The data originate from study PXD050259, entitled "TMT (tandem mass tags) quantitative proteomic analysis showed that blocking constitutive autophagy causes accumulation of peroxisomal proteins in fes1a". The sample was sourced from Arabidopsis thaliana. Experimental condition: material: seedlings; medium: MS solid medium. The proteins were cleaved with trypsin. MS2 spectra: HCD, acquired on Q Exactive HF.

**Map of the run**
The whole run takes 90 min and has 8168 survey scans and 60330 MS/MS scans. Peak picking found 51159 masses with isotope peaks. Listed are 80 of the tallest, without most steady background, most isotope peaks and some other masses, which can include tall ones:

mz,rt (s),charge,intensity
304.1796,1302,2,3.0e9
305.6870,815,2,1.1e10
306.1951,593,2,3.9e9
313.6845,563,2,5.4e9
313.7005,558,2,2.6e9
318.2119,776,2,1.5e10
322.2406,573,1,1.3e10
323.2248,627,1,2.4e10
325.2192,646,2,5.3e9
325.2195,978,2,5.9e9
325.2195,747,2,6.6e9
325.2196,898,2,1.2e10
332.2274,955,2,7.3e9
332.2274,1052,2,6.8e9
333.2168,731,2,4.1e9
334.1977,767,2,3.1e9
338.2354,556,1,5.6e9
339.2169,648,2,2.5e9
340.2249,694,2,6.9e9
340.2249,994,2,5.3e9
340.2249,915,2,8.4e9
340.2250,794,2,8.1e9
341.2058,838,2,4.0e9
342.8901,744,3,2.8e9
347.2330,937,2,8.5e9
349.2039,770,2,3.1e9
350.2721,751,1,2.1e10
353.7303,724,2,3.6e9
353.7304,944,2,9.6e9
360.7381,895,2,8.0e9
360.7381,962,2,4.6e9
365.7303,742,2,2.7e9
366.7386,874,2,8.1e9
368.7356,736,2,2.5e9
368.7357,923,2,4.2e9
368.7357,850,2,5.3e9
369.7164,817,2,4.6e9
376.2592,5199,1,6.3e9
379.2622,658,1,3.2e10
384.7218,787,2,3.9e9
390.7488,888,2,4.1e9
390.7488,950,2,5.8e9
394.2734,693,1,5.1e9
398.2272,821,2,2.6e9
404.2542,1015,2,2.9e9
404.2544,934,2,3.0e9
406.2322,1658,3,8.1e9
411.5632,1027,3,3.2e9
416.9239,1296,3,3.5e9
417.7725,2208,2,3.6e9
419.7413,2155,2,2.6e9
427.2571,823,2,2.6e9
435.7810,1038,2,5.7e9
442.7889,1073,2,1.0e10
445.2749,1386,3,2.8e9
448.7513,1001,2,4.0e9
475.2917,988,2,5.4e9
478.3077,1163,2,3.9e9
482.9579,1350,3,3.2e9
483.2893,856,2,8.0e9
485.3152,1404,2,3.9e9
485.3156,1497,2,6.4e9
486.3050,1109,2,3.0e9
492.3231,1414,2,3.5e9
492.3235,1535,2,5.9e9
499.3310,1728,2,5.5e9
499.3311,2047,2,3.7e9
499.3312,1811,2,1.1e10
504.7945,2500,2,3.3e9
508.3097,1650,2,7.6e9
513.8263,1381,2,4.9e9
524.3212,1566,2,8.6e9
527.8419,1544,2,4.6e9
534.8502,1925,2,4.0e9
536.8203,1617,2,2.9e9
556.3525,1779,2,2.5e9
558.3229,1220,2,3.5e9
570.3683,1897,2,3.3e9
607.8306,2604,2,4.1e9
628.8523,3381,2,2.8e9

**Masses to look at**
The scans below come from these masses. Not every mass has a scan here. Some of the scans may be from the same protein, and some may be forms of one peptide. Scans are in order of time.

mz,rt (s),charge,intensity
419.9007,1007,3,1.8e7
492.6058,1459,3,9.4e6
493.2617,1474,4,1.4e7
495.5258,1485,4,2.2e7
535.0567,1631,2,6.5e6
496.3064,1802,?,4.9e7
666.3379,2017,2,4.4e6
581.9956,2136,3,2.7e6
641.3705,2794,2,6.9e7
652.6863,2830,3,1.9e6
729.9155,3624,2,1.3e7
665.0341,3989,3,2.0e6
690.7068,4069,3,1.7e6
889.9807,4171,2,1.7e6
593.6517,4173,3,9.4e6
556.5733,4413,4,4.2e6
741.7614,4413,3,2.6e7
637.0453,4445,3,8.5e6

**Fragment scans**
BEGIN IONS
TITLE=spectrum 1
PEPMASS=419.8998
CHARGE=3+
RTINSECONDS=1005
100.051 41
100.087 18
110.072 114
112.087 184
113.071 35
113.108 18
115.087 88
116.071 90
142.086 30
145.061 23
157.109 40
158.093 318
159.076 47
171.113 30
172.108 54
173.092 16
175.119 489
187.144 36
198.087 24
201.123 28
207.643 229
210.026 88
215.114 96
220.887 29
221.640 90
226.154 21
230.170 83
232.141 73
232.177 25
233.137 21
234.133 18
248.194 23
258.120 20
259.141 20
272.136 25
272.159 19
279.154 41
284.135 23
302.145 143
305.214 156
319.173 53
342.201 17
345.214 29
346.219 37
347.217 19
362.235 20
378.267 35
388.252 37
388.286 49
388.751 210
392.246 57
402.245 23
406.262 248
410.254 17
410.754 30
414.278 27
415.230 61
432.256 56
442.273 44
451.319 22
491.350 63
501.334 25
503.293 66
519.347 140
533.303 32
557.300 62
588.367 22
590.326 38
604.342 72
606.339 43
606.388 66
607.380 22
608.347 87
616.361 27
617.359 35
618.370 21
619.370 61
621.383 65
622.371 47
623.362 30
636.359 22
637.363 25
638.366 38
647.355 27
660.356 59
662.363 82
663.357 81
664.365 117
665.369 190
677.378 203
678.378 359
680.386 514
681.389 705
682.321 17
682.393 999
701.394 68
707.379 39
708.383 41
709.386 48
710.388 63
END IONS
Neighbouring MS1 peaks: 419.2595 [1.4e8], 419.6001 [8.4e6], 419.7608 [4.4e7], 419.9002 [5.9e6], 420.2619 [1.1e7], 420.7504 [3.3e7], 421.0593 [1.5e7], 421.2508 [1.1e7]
Marked peaks:
ion	m/z
y1	175.12
y3	402.25
y4	503.29
y5	604.34
y6	701.39
b1	442.27
b1²⁺	221.64
b2	557.30
b2²⁺	279.15
y1-H2O	157.11
y1-NH3	158.09
y2-NH3	272.14
a1	414.28
Imm-H	110.07
Imm-R-NH3	112.09
intact tag	305.21
Candidate peptides: {"(tmtpro)-HDPTTLNR": "99%"}
From: Peptide methionine sulfoxide reductase A3 (MSRA3, Q9LY14) (or a close relative)

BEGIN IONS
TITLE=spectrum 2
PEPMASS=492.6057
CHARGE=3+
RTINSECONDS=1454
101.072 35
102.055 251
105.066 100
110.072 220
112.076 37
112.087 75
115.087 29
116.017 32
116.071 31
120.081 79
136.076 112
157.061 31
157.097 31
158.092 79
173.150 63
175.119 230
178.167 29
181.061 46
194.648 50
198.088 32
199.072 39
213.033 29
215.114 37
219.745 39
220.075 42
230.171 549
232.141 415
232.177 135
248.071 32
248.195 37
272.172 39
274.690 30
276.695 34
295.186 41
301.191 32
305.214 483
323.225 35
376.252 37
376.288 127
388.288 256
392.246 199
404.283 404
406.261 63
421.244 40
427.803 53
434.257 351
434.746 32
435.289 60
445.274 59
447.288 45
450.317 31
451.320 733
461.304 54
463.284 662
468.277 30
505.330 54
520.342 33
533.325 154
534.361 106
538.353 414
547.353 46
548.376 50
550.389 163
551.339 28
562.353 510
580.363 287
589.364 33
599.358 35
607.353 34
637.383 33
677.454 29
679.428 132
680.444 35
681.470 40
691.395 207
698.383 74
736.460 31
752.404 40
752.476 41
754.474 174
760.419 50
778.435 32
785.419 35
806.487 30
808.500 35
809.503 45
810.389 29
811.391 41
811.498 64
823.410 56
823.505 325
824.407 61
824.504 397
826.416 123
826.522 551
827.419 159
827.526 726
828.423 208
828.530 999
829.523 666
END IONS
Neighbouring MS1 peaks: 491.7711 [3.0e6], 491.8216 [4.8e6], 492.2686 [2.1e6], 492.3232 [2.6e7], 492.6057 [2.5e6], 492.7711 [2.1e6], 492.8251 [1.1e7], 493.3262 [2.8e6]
Marked peaks:
ion	m/z
y1	451.32
y2	538.35
y3	698.38
y4	785.42
b1	392.25
b2	463.28
b3	562.35
b4	691.40
y2-H2O	520.34
b2-H2O	445.27
b5-H2O	760.42
a2	435.29
a3	534.36
Imm-E	102.06
intact tag	305.21
Candidate peptides: {"(tmtpro)-SAVESC(cam)SK(tmtpro)": "99%"}
From: Protein HIGH CHLOROPHYLL FLUORESCENCE PHENOTYPE 173, chloroplastic (HCF173, Q8W4D6)

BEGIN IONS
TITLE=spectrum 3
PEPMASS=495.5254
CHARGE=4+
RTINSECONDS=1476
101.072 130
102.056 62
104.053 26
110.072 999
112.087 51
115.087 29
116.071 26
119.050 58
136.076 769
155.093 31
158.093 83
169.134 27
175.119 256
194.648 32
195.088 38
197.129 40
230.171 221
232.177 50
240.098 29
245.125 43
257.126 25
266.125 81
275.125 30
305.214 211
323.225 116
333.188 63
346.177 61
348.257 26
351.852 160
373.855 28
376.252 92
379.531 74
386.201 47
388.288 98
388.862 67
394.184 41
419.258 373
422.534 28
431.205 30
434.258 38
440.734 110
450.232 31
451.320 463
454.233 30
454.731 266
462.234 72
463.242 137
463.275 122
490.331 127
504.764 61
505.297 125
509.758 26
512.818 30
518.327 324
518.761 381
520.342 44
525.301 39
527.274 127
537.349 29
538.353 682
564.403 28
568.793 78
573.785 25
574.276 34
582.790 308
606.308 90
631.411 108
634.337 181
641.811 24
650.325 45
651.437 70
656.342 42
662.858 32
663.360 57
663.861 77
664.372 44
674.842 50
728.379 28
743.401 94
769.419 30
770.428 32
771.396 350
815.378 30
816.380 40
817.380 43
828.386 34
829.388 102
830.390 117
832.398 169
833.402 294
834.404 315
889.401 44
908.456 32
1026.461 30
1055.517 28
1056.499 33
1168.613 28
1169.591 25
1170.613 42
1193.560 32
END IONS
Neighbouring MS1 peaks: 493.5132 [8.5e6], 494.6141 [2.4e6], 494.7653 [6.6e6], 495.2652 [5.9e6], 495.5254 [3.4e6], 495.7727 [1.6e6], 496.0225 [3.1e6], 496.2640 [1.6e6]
Marked peaks:
ion	m/z
y1	451.32
y2	538.35
y3	651.44
b1	376.25
b2	505.30
b3	634.34
b4	771.40
b4²⁺	386.20
b5	908.46
b5²⁺	454.73
b6²⁺	518.76
b6³⁺	346.18
b7²⁺	582.79
b7³⁺	388.86
y2-H2O	520.34
y8-H2O²⁺	663.86
b6-H2O²⁺	509.76
b7-H2O²⁺	573.79
b7-NH3²⁺	574.28
a1	348.26
a4	743.40
internal-QQ	257.13
internal-HQ	266.13
internal-HH	275.13
internal-HQQ	394.18
Imm-Q	101.07
Imm-E	102.06
Imm-H	110.07
Imm-Y	136.08
intact tag	305.21
Candidate peptides: {"(tmtpro)-AEEHHQQYLSK(tmtpro) isolated at M+1": "99%"}
From: Peptide methionine sulfoxide reductase A3 (MSRA3, Q9LY14) (or a close relative)

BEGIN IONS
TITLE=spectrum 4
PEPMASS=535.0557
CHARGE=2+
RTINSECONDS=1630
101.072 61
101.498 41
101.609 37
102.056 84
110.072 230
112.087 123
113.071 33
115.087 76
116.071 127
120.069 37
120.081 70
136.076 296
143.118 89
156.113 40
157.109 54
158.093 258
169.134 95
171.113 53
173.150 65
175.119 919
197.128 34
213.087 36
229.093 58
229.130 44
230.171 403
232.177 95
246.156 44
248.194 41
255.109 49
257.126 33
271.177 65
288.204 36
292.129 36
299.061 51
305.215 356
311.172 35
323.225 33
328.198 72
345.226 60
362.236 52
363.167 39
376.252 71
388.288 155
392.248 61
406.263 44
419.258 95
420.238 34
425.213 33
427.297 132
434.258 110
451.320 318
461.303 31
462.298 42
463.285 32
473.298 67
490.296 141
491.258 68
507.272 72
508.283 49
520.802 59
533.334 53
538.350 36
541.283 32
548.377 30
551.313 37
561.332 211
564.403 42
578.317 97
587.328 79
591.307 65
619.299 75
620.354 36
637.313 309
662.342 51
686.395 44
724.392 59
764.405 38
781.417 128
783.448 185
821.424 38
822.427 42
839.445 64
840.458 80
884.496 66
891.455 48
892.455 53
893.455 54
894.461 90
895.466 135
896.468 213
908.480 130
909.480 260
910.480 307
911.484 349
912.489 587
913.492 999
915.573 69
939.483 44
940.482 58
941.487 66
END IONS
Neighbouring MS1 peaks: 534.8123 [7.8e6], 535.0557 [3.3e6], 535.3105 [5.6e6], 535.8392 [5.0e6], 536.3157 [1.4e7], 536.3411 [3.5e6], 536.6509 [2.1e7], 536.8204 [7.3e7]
Marked peaks: no ion series assigned
Candidate peptides: not identified

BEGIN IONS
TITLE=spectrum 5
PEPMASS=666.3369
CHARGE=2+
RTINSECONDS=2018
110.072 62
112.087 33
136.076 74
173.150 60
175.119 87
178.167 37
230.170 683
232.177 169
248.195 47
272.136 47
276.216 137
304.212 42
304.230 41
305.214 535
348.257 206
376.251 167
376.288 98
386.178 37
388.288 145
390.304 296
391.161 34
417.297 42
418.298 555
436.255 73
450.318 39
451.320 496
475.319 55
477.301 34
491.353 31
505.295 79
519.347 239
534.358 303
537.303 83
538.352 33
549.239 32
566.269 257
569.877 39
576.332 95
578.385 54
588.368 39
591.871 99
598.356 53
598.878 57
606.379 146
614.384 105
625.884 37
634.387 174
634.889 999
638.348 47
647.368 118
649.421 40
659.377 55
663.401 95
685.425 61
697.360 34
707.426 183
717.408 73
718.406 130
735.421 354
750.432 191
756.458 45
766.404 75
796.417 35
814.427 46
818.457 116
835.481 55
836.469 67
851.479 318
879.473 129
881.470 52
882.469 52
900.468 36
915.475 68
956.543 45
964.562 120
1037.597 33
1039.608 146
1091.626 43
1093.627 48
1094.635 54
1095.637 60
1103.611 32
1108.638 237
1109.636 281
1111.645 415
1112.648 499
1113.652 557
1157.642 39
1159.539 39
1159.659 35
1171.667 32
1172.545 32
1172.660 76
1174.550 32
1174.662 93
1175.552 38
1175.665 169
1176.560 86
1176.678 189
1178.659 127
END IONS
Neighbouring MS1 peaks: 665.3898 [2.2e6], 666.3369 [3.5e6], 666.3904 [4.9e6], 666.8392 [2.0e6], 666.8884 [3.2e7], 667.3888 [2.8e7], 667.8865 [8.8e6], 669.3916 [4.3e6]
Marked peaks:
ion	m/z
y1	175.12
y4	566.27
b1	376.25
b4	766.40
y2-NH3	272.14
y3-NH3	386.18
y4-NH3	549.24
a1	348.26
Imm-R-NH3	112.09
Imm-Y	136.08
intact tag	305.21
Candidate peptides: {"(tmtpro)-AFQDYNNR": "85%", "something else": "15%"}
From: Protein HIGH CHLOROPHYLL FLUORESCENCE PHENOTYPE 173, chloroplastic (HCF173, Q8W4D6)
Probable co-eluting peptide: (tmtpro)-AEAAAYK(tmtpro), 2+, precursor 666.39. Ions: y1 451.32, b2 505.30, b3 576.33, y2 614.38, b4 647.37, y3 685.43, b5 718.41, y4 756.46, b6 881.47, y6 956.54

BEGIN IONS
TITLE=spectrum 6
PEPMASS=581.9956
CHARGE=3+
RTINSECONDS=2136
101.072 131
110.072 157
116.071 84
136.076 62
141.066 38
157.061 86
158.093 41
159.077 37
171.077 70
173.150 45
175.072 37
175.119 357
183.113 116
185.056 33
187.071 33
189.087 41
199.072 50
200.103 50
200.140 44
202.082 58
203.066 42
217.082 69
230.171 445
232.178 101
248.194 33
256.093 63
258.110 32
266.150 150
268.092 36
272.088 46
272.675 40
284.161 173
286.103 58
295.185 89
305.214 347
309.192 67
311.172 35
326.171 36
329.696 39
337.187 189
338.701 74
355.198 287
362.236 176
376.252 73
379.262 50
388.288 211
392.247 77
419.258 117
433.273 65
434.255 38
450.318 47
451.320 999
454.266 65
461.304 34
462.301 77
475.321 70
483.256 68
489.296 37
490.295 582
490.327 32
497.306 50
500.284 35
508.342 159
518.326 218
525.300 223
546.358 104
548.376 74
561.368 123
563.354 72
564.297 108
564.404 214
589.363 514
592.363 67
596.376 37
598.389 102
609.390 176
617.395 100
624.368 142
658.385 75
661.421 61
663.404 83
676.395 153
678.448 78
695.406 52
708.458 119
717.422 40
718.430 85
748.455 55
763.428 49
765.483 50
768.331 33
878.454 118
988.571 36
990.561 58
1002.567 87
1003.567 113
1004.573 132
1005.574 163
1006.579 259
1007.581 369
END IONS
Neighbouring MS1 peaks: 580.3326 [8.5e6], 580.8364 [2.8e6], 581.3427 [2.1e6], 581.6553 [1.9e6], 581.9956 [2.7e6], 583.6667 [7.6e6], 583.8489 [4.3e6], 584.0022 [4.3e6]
Marked peaks:
ion	m/z
y1	451.32
y2	564.40
y3	678.45
y4	765.48
b1	362.24
b2	490.30
b3	589.36
b4	676.40
b5	763.43
b6	878.45
y3-NH3	661.42
y4-NH3	748.46
b4-H2O	658.39
a2	462.30
a3	561.37
Imm-Q	101.07
intact tag	305.21
Candidate peptides: {"(tmtpro)-GQVSSDTSNLK(tmtpro)": "99%"}
From: E3 SUMO-protein ligase SIZ1 (SIZ1, Q680Q4)

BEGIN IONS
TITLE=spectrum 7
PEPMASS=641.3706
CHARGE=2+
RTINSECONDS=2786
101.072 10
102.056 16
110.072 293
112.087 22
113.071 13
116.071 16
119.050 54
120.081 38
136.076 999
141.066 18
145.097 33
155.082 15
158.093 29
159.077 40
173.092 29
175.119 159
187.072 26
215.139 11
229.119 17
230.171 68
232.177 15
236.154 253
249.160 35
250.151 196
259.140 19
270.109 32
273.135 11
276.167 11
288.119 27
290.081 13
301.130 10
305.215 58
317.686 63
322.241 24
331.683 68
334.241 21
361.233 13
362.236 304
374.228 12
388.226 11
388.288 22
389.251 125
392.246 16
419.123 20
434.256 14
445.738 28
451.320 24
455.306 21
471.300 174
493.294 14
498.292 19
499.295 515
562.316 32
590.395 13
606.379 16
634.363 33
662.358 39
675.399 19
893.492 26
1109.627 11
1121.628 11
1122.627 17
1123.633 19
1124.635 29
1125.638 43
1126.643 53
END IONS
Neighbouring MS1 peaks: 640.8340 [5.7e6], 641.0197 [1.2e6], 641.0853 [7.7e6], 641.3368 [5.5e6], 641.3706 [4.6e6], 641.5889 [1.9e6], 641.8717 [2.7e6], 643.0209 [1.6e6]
Marked peaks:
ion	m/z
y1	175.12
y2	276.17
y3	389.25
b1	392.25
b2	493.29
b3	606.38
b6	893.49
y1-NH3	158.09
y2-NH3	259.14
Imm-R-NH3	112.09
intact tag	305.22
Candidate peptides: {"(tmtpro)-STITADLTR": "90%"}
From: Protein HIGH CHLOROPHYLL FLUORESCENCE PHENOTYPE 173, chloroplastic (HCF173, Q8W4D6)

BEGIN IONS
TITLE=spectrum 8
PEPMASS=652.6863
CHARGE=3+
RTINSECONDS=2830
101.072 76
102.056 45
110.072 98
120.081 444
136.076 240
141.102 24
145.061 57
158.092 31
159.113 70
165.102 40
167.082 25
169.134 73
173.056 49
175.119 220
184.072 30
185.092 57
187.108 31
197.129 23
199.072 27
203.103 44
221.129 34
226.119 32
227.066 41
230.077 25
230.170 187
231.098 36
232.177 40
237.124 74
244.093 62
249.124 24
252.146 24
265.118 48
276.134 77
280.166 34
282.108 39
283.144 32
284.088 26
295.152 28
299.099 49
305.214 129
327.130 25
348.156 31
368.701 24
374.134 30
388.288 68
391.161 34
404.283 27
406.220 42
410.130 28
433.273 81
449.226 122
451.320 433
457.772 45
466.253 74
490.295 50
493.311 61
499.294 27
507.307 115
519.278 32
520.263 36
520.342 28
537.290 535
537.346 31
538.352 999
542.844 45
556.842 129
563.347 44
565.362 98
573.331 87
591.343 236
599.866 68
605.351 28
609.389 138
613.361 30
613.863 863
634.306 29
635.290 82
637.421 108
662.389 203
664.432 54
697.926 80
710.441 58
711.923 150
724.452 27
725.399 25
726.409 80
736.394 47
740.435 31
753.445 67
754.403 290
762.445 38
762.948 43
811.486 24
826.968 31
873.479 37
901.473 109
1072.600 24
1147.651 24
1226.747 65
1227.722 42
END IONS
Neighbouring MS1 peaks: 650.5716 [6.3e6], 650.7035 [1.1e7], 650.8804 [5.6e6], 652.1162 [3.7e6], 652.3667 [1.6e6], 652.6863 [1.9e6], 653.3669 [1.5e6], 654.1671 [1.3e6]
Marked peaks:
ion	m/z
y1	451.32
y2	538.35
y3	609.39
y4	710.44
y5	811.49
b1	433.27
b2	490.30
b3	591.34
b4	754.40
b5	901.47
y2-H2O	520.34
y7-NH3²⁺	519.28
b3-H2O	573.33
b4-H2O	736.39
a3	563.35
a4	726.41
a5	873.48
internal-FQD	391.16
Imm-Q	101.07
Imm-F	120.08
Imm-Y	136.08
intact tag	305.21
Candidate peptides: {"(tmtpro)-QGTYFQDTTASK(tmtpro) isolated at M+1": "99%"}
From: Protein HIGH CHLOROPHYLL FLUORESCENCE PHENOTYPE 173, chloroplastic (HCF173, Q8W4D6)

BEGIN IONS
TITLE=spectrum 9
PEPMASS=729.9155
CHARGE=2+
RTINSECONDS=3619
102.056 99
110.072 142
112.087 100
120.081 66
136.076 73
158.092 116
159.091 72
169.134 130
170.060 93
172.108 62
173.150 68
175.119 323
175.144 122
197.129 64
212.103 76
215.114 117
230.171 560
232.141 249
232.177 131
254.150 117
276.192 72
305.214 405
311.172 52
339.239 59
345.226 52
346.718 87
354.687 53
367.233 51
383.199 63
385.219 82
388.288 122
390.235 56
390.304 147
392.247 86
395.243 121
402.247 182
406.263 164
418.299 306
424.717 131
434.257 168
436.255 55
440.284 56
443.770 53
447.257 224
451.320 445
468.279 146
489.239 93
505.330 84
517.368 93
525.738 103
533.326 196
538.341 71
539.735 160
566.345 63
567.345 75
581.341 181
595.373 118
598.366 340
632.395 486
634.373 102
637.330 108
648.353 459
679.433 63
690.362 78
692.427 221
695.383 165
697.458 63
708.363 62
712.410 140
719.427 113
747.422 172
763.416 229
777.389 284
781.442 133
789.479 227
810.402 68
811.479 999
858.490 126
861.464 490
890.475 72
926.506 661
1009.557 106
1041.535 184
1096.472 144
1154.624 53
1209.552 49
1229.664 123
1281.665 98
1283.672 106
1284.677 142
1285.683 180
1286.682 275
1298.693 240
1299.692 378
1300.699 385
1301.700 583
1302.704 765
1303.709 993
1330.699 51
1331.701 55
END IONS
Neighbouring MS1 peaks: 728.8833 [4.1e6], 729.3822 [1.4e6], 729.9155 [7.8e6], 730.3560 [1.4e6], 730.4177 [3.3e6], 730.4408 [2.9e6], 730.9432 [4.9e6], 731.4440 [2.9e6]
Marked peaks:
ion	m/z
y1	175.12
y2	232.14
y3	345.23
y4	402.25
y6	598.37
y7	712.41
y8	811.48
y9	926.51
y10	1041.54
b1	418.30
b2	533.33
b3	648.35
b4	747.42
b5	861.46
y1-NH3	158.09
y2-NH3	215.11
y4-NH3	385.22
y6-NH3	581.34
y7-NH3	695.38
a1	390.30
a2	505.33
a4	719.43
internal-PVG	254.15
internal-VNP	311.17
internal-PVGL	367.23
Imm-R-NH3	112.09
intact tag	305.21
Candidate peptides: {"(tmtpro)-LDDVNPVGLGR": "99%"}
From: Protein HIGH CHLOROPHYLL FLUORESCENCE PHENOTYPE 173, chloroplastic (HCF173, Q8W4D6)
Probable co-eluting peptide: (tmtpro)-IVDPETNNVLPPGSK(tmtpro), 3+, precursor 730.09. Ions: y1 451.32, b2 517.37, y3 595.37, b3 632.40, y4 692.43, y5 789.48, b5 858.49

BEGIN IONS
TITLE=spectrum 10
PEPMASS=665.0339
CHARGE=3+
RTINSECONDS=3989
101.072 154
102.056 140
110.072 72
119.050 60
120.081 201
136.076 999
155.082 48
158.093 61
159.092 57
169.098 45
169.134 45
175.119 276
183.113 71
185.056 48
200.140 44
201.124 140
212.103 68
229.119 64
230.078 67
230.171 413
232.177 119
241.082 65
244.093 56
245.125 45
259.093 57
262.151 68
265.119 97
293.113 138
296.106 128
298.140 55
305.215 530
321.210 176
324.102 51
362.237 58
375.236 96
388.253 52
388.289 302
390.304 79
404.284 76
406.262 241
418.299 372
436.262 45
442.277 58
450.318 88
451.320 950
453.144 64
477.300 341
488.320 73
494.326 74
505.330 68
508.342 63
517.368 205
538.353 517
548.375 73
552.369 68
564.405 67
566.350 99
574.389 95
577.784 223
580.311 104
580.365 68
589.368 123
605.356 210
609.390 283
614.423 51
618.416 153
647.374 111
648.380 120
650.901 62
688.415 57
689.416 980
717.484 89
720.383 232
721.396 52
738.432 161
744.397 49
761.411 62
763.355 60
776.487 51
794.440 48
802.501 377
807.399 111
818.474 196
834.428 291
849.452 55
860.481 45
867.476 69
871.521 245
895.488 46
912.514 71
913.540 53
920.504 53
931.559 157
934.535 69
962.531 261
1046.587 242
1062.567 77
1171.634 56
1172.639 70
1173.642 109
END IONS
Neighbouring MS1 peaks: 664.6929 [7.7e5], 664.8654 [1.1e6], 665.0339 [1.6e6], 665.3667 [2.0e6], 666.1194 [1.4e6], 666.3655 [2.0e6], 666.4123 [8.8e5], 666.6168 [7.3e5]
Marked peaks:
ion	m/z
y1	175.12
y2	262.15
y3	375.24
y4	488.32
y5	589.37
y7	818.47
y8	931.56
y9	1046.59
b1	406.26
b2	477.30
b3	605.36
b4	720.38
b5	834.43
y1-NH3	158.09
y2-NH3	245.13
y8-H2O	913.54
Imm-Q	101.07
intact tag	305.22
Candidate peptides: {"(tmtpro)-TAQDNIDLQTTILSR": "99%"}
From: DNA replication licensing factor MCM5 (MCM5, O80786)

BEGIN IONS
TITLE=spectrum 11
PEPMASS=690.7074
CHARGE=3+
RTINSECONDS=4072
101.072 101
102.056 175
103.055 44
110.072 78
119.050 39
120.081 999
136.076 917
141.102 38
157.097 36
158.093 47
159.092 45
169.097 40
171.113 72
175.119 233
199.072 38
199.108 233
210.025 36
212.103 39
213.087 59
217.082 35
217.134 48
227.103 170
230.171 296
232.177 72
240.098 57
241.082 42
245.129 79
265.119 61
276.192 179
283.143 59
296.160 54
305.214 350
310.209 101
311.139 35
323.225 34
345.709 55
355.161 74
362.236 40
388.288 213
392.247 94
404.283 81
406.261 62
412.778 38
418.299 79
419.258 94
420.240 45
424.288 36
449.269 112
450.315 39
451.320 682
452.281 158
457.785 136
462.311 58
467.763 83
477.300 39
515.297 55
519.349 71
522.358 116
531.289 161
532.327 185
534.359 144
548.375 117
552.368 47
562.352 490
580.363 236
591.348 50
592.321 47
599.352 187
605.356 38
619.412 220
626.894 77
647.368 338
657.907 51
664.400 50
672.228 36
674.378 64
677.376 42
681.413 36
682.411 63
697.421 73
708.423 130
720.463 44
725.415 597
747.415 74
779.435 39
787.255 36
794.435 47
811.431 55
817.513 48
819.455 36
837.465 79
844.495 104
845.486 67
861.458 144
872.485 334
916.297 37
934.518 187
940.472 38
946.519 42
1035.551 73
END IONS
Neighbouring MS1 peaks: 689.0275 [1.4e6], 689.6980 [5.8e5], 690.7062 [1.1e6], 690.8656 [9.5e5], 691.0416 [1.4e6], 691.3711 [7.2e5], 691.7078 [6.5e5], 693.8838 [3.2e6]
Marked peaks:
ion	m/z
y1	451.32
y2	580.36
y3	708.42
y4	837.47
y5	934.52
y5²⁺	467.76
y10²⁺	811.43
b1	392.25
b2	449.27
b3	562.35
b4	725.42
b5	872.49
b6	1035.55
y3-H2O²⁺	345.71
y4-H2O	819.46
a3	534.36
a4	697.42
a5	844.50
internal-GI	171.11
internal-TP	199.11
internal-PE	227.10
internal-YT	265.12
internal-YF-CO	283.14
internal-YF	311.14
internal-PEQ	355.16
Imm-Q	101.07
Imm-E	102.06
Imm-F	120.08
Imm-Y	136.08
intact tag	305.21
Candidate peptides: {"(tmtpro)-SGIYFYTPEQEK(tmtpro)": "99%"}
From: Peptide methionine sulfoxide reductase A3 (MSRA3, Q9LY14) (or a close relative)

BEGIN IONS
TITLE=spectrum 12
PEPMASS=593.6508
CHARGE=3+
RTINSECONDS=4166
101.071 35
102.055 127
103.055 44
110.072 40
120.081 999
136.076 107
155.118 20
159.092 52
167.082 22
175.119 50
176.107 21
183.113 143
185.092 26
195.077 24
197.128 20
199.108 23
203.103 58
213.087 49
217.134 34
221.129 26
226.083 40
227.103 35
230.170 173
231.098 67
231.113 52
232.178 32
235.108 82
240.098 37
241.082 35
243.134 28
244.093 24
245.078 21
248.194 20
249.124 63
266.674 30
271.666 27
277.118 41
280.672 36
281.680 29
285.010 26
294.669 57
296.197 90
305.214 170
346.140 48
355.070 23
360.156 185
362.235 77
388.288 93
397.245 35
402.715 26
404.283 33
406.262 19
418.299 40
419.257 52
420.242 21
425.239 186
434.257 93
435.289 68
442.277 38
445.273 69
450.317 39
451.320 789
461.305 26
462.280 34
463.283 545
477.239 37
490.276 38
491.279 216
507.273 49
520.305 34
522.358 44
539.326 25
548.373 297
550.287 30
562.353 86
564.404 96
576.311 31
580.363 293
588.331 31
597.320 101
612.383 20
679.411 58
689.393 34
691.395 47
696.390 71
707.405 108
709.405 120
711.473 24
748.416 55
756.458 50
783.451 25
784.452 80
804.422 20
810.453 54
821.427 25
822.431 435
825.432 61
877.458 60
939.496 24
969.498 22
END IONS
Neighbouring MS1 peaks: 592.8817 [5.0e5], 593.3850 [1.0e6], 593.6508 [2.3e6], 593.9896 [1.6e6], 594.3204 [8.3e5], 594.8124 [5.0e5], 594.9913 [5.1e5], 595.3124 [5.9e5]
Marked peaks:
ion	m/z
y1	451.32
y2	580.36
y3	709.41
y4	810.45
b1	362.24
b2	463.28
b4	707.41
b5	822.43
b6	969.50
y2-H2O	562.35
y2-H2O²⁺	281.68
y3-H2O	691.40
b2-H2O	445.27
b4-H2O	689.39
b5-H2O	804.42
a2	435.29
a4	679.41
internal-TP	199.11
internal-TE-CO	203.10
internal-TE-H2O	213.09
internal-FT-CO	221.13
internal-TE	231.10
internal-FT-H2O	231.11
internal-FT	249.12
internal-PFD	360.16
Imm-E	102.06
Imm-F	120.08
intact tag	305.21
Candidate peptides: {"(tmtpro)-GTPFDFTEEK(tmtpro)": "99%"}
From: hypothetical protein (AT9943_LOCUS11343, A0A7G2EMF1)

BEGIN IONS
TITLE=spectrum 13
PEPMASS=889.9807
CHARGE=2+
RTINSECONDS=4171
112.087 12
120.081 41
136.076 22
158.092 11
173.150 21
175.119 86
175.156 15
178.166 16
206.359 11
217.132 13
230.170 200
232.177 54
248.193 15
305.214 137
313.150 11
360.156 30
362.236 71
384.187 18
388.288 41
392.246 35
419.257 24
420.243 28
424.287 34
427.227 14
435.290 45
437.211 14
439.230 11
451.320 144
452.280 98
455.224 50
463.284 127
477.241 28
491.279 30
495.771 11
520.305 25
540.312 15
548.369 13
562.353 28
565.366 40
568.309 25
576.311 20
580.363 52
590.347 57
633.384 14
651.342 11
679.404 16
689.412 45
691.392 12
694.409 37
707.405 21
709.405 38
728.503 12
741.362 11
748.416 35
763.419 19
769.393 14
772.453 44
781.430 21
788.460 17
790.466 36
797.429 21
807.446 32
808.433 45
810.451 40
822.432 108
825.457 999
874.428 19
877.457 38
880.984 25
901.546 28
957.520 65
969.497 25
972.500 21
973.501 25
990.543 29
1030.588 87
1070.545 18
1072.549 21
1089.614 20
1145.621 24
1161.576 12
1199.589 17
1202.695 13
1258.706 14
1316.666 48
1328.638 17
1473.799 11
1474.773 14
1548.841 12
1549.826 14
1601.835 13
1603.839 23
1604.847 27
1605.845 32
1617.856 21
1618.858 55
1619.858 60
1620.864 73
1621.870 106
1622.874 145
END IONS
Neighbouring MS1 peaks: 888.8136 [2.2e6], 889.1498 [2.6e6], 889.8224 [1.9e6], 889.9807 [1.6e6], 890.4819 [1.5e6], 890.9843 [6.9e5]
Same neutral mass as scan 12, in a different charge state and at about the same time. Recurring here: scan 12's b2, b4, b5, b6, y1, y2, y3 and y4.
Marked peaks:
ion	m/z
y1	451.32
y2	580.36
y3	709.41
y4	810.45
y5	957.52
y6	1072.55
y8	1316.67
b1	362.24
b2	463.28
b4	707.41
b5	822.43
b6	969.50
b7	1070.55
b8	1199.59
b9	1328.64
y2-H2O	562.35
y3-H2O	691.39
a2	435.29
internal-PFD	360.16
Imm-F	120.08
intact tag	305.21
Candidate peptides: {"(tmtpro)-GTPFDFTEEK(tmtpro)": "99%"}
From: hypothetical protein (AT9943_LOCUS11343, A0A7G2EMF1)

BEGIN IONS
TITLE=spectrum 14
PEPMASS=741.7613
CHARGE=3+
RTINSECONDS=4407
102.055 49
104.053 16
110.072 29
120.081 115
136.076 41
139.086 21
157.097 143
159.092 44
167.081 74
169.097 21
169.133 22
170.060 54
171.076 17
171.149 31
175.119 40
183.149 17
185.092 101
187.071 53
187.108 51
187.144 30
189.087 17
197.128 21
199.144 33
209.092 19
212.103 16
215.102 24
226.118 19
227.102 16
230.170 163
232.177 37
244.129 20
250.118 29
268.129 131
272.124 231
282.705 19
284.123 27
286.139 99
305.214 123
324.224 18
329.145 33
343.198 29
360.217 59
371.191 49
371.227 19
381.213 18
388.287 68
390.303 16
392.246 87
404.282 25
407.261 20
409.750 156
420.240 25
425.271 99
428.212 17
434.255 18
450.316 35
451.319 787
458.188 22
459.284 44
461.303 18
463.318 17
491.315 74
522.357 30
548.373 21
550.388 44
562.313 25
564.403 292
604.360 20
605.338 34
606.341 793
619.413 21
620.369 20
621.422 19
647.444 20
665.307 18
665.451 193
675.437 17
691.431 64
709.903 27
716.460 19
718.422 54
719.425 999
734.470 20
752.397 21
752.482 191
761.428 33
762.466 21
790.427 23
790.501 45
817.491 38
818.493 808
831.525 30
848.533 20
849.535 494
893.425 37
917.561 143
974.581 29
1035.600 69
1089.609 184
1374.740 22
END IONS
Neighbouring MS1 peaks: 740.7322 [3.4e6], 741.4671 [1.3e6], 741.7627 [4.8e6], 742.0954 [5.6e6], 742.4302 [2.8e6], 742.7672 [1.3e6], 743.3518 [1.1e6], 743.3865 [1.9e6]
Marked peaks:
ion	m/z
y1	451.32
y2	564.40
y2²⁺	282.71
y3	665.45
y4	752.48
y5	849.54
y5²⁺	425.27
y7	1035.60
b1	392.25
b2	491.32
b3	606.34
b4	719.43
b5	818.49
b6	917.56
b7	974.58
b8	1089.61
b11	1374.74
y3-H2O	647.44
y3-H2O²⁺	324.22
y4-H2O	734.47
y5-H2O	831.53
a2	463.32
a4	691.43
a5	790.50
internal-VG	157.10
internal-PS-H2O	167.08
internal-ST-H2O	171.08
internal-VV-CO	171.15
internal-PS	185.09
internal-GE	187.07
internal-VD-CO	187.11
internal-ST	189.09
internal-VV	199.14
internal-EP-H2O	209.09
internal-VD	215.10
internal-EP	227.10
internal-VGE-H2O	268.13
internal-VGD	272.12
internal-GEP	284.12
internal-VGE	286.14
internal-GDVG	329.15
internal-VVGD	371.19
Imm-E	102.06
intact tag	305.21
Candidate peptides: {"(tmtpro)-SVDIVVGDVGEPSTLK(tmtpro)": "99%"}
From: Protein HIGH CHLOROPHYLL FLUORESCENCE PHENOTYPE 173, chloroplastic (HCF173, Q8W4D6)

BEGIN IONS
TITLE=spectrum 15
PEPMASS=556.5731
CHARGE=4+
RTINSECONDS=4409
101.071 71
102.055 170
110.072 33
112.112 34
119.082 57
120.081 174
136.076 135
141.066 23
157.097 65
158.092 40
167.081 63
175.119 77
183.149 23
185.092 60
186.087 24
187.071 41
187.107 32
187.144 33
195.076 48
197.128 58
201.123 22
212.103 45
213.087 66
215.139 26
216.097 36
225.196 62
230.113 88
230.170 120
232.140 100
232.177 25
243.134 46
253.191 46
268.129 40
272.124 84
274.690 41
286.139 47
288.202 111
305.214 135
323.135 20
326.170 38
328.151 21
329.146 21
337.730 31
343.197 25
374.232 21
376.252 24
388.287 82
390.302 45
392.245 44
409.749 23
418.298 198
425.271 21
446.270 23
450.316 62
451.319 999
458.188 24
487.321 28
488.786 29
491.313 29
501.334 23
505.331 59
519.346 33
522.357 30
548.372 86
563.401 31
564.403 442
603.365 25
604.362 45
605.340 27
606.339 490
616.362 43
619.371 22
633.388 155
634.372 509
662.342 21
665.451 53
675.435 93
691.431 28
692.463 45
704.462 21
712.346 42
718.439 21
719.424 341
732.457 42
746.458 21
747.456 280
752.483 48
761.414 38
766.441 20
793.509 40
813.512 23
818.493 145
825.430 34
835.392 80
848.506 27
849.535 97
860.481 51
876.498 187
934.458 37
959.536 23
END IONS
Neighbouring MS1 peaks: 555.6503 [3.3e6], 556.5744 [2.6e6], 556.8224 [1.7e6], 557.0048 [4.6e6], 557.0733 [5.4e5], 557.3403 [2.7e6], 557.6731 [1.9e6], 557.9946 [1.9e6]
The same neutral mass as scan 14, at another charge and at about the same time. Shared peaks include scan 14's b4, b5, y1, y2, y3, y4, y5 and y5²⁺.
Marked peaks:
ion	m/z
y1	451.32
y2	564.40
y3	665.45
y4	752.48
y5	849.54
y5²⁺	425.27
b1	392.25
b2	491.31
b3	606.34
b4	719.42
b5	818.49
a4	691.43
internal-VGE-H2O	268.13
internal-VGD	272.12
internal-VGE	286.14
internal-GDVG	329.15
Imm-E	102.06
intact tag	305.21
Candidate peptides: {"(tmtpro)-SVDIVVGDVGEPSTLK(tmtpro)": "99%"}
From: Protein HIGH CHLOROPHYLL FLUORESCENCE PHENOTYPE 173, chloroplastic (HCF173, Q8W4D6)

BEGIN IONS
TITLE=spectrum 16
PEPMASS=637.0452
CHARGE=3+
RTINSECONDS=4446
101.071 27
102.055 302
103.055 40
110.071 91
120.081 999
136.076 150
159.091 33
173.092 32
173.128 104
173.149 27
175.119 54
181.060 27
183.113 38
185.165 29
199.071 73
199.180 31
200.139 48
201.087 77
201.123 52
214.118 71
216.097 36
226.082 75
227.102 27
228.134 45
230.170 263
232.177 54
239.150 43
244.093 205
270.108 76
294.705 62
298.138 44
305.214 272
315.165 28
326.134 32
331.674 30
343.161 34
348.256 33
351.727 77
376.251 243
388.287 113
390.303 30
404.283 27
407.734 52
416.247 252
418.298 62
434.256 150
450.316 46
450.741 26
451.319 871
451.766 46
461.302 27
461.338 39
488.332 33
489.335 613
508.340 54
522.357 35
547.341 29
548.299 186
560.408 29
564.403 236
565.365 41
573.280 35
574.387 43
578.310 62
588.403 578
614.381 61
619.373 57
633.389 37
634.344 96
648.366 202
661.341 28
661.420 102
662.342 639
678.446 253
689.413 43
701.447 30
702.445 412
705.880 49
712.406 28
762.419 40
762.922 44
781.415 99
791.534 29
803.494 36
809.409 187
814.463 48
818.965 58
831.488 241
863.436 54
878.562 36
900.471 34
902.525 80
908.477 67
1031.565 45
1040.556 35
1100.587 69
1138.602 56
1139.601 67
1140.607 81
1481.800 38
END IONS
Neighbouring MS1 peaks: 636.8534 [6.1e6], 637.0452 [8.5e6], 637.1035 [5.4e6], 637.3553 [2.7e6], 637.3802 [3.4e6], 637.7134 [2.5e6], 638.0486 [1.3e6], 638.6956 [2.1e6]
Marked peaks:
ion	m/z
y1	451.32
y2	564.40
y3	678.45
y4	791.53
y5	878.56
b1	376.25
b2	489.34
b3	588.40
b4	702.45
b5	831.49
b6	902.53
b7	1031.57
y3-NH3	661.42
b5-NH3	814.46
b8-H2O	1100.59
a1	348.26
a2	461.34
a3	560.41
a5	803.49
internal-SLN	315.17
internal-VNE	343.16
Imm-E	102.06
intact tag	305.21
Candidate peptides: {"(tmtpro)-AIVNEAESLNLK(tmtpro)": "99%"}
From: Copper-transporting ATPase PAA2, chloroplastic (PAA2, B9DFX7)
Probable co-eluting peptide: (tmtpro)-ENNFVILDVRPEAEYK(tmtpro), 4+, precursor 636.85. Ions: b2 548.30, y2 614.38, b3 662.34, b4 809.41, b5 908.48, y6 1040.56

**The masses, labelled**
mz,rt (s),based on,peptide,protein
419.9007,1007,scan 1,(tmtpro)-HDPTTLNR,MSRA3 (or a close relative)
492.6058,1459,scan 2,(tmtpro)-SAVESC(cam)SK(tmtpro),HCF173
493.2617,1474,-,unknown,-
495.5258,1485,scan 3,(tmtpro)-AEEHHQQYLSK(tmtpro) isolated at M+1,MSRA3 (or a close relative)
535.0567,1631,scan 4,unknown,-
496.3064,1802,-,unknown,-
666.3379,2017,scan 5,(tmtpro)-AFQDYNNR,HCF173
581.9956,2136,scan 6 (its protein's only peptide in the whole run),(tmtpro)-GQVSSDTSNLK(tmtpro),SIZ1 (rests on one peptide)
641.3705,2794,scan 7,(tmtpro)-STITADLTR,HCF173
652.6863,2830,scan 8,(tmtpro)-QGTYFQDTTASK(tmtpro) isolated at M+1,HCF173
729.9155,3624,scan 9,(tmtpro)-LDDVNPVGLGR,HCF173
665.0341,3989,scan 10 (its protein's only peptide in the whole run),(tmtpro)-TAQDNIDLQTTILSR,MCM5 (rests on one peptide)
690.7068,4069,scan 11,(tmtpro)-SGIYFYTPEQEK(tmtpro),MSRA3 (or a close relative)
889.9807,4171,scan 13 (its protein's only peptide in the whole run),(tmtpro)-GTPFDFTEEK(tmtpro),hypothetical protein (A0A7G2EMF1) (rests on one peptide)
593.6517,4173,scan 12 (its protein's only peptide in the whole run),(tmtpro)-GTPFDFTEEK(tmtpro),hypothetical protein (A0A7G2EMF1) (rests on one peptide)
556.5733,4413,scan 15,(tmtpro)-SVDIVVGDVGEPSTLK(tmtpro),HCF173
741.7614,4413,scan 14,(tmtpro)-SVDIVVGDVGEPSTLK(tmtpro),HCF173
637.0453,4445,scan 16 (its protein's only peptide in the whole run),(tmtpro)-AIVNEAESLNLK(tmtpro),PAA2 (rests on one peptide)

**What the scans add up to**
- Scans 1, 3 and 11: 3 peptides of Peptide methionine sulfoxide reductase A3 (MSRA3, Q9LY14). These scans cover residues 111-118, 129-140 and 170-180 of its 202 residues. Each could also come from a close relative.
- Scans 2, 5, 7, 8, 9, 14 and 15: 6 peptides of Protein HIGH CHLOROPHYLL FLUORESCENCE PHENOTYPE 173, chloroplastic (HCF173, Q8W4D6). These scans cover residues 101-111, 207-230, 239-247, 259-266 and 298-309 of its 598 residues.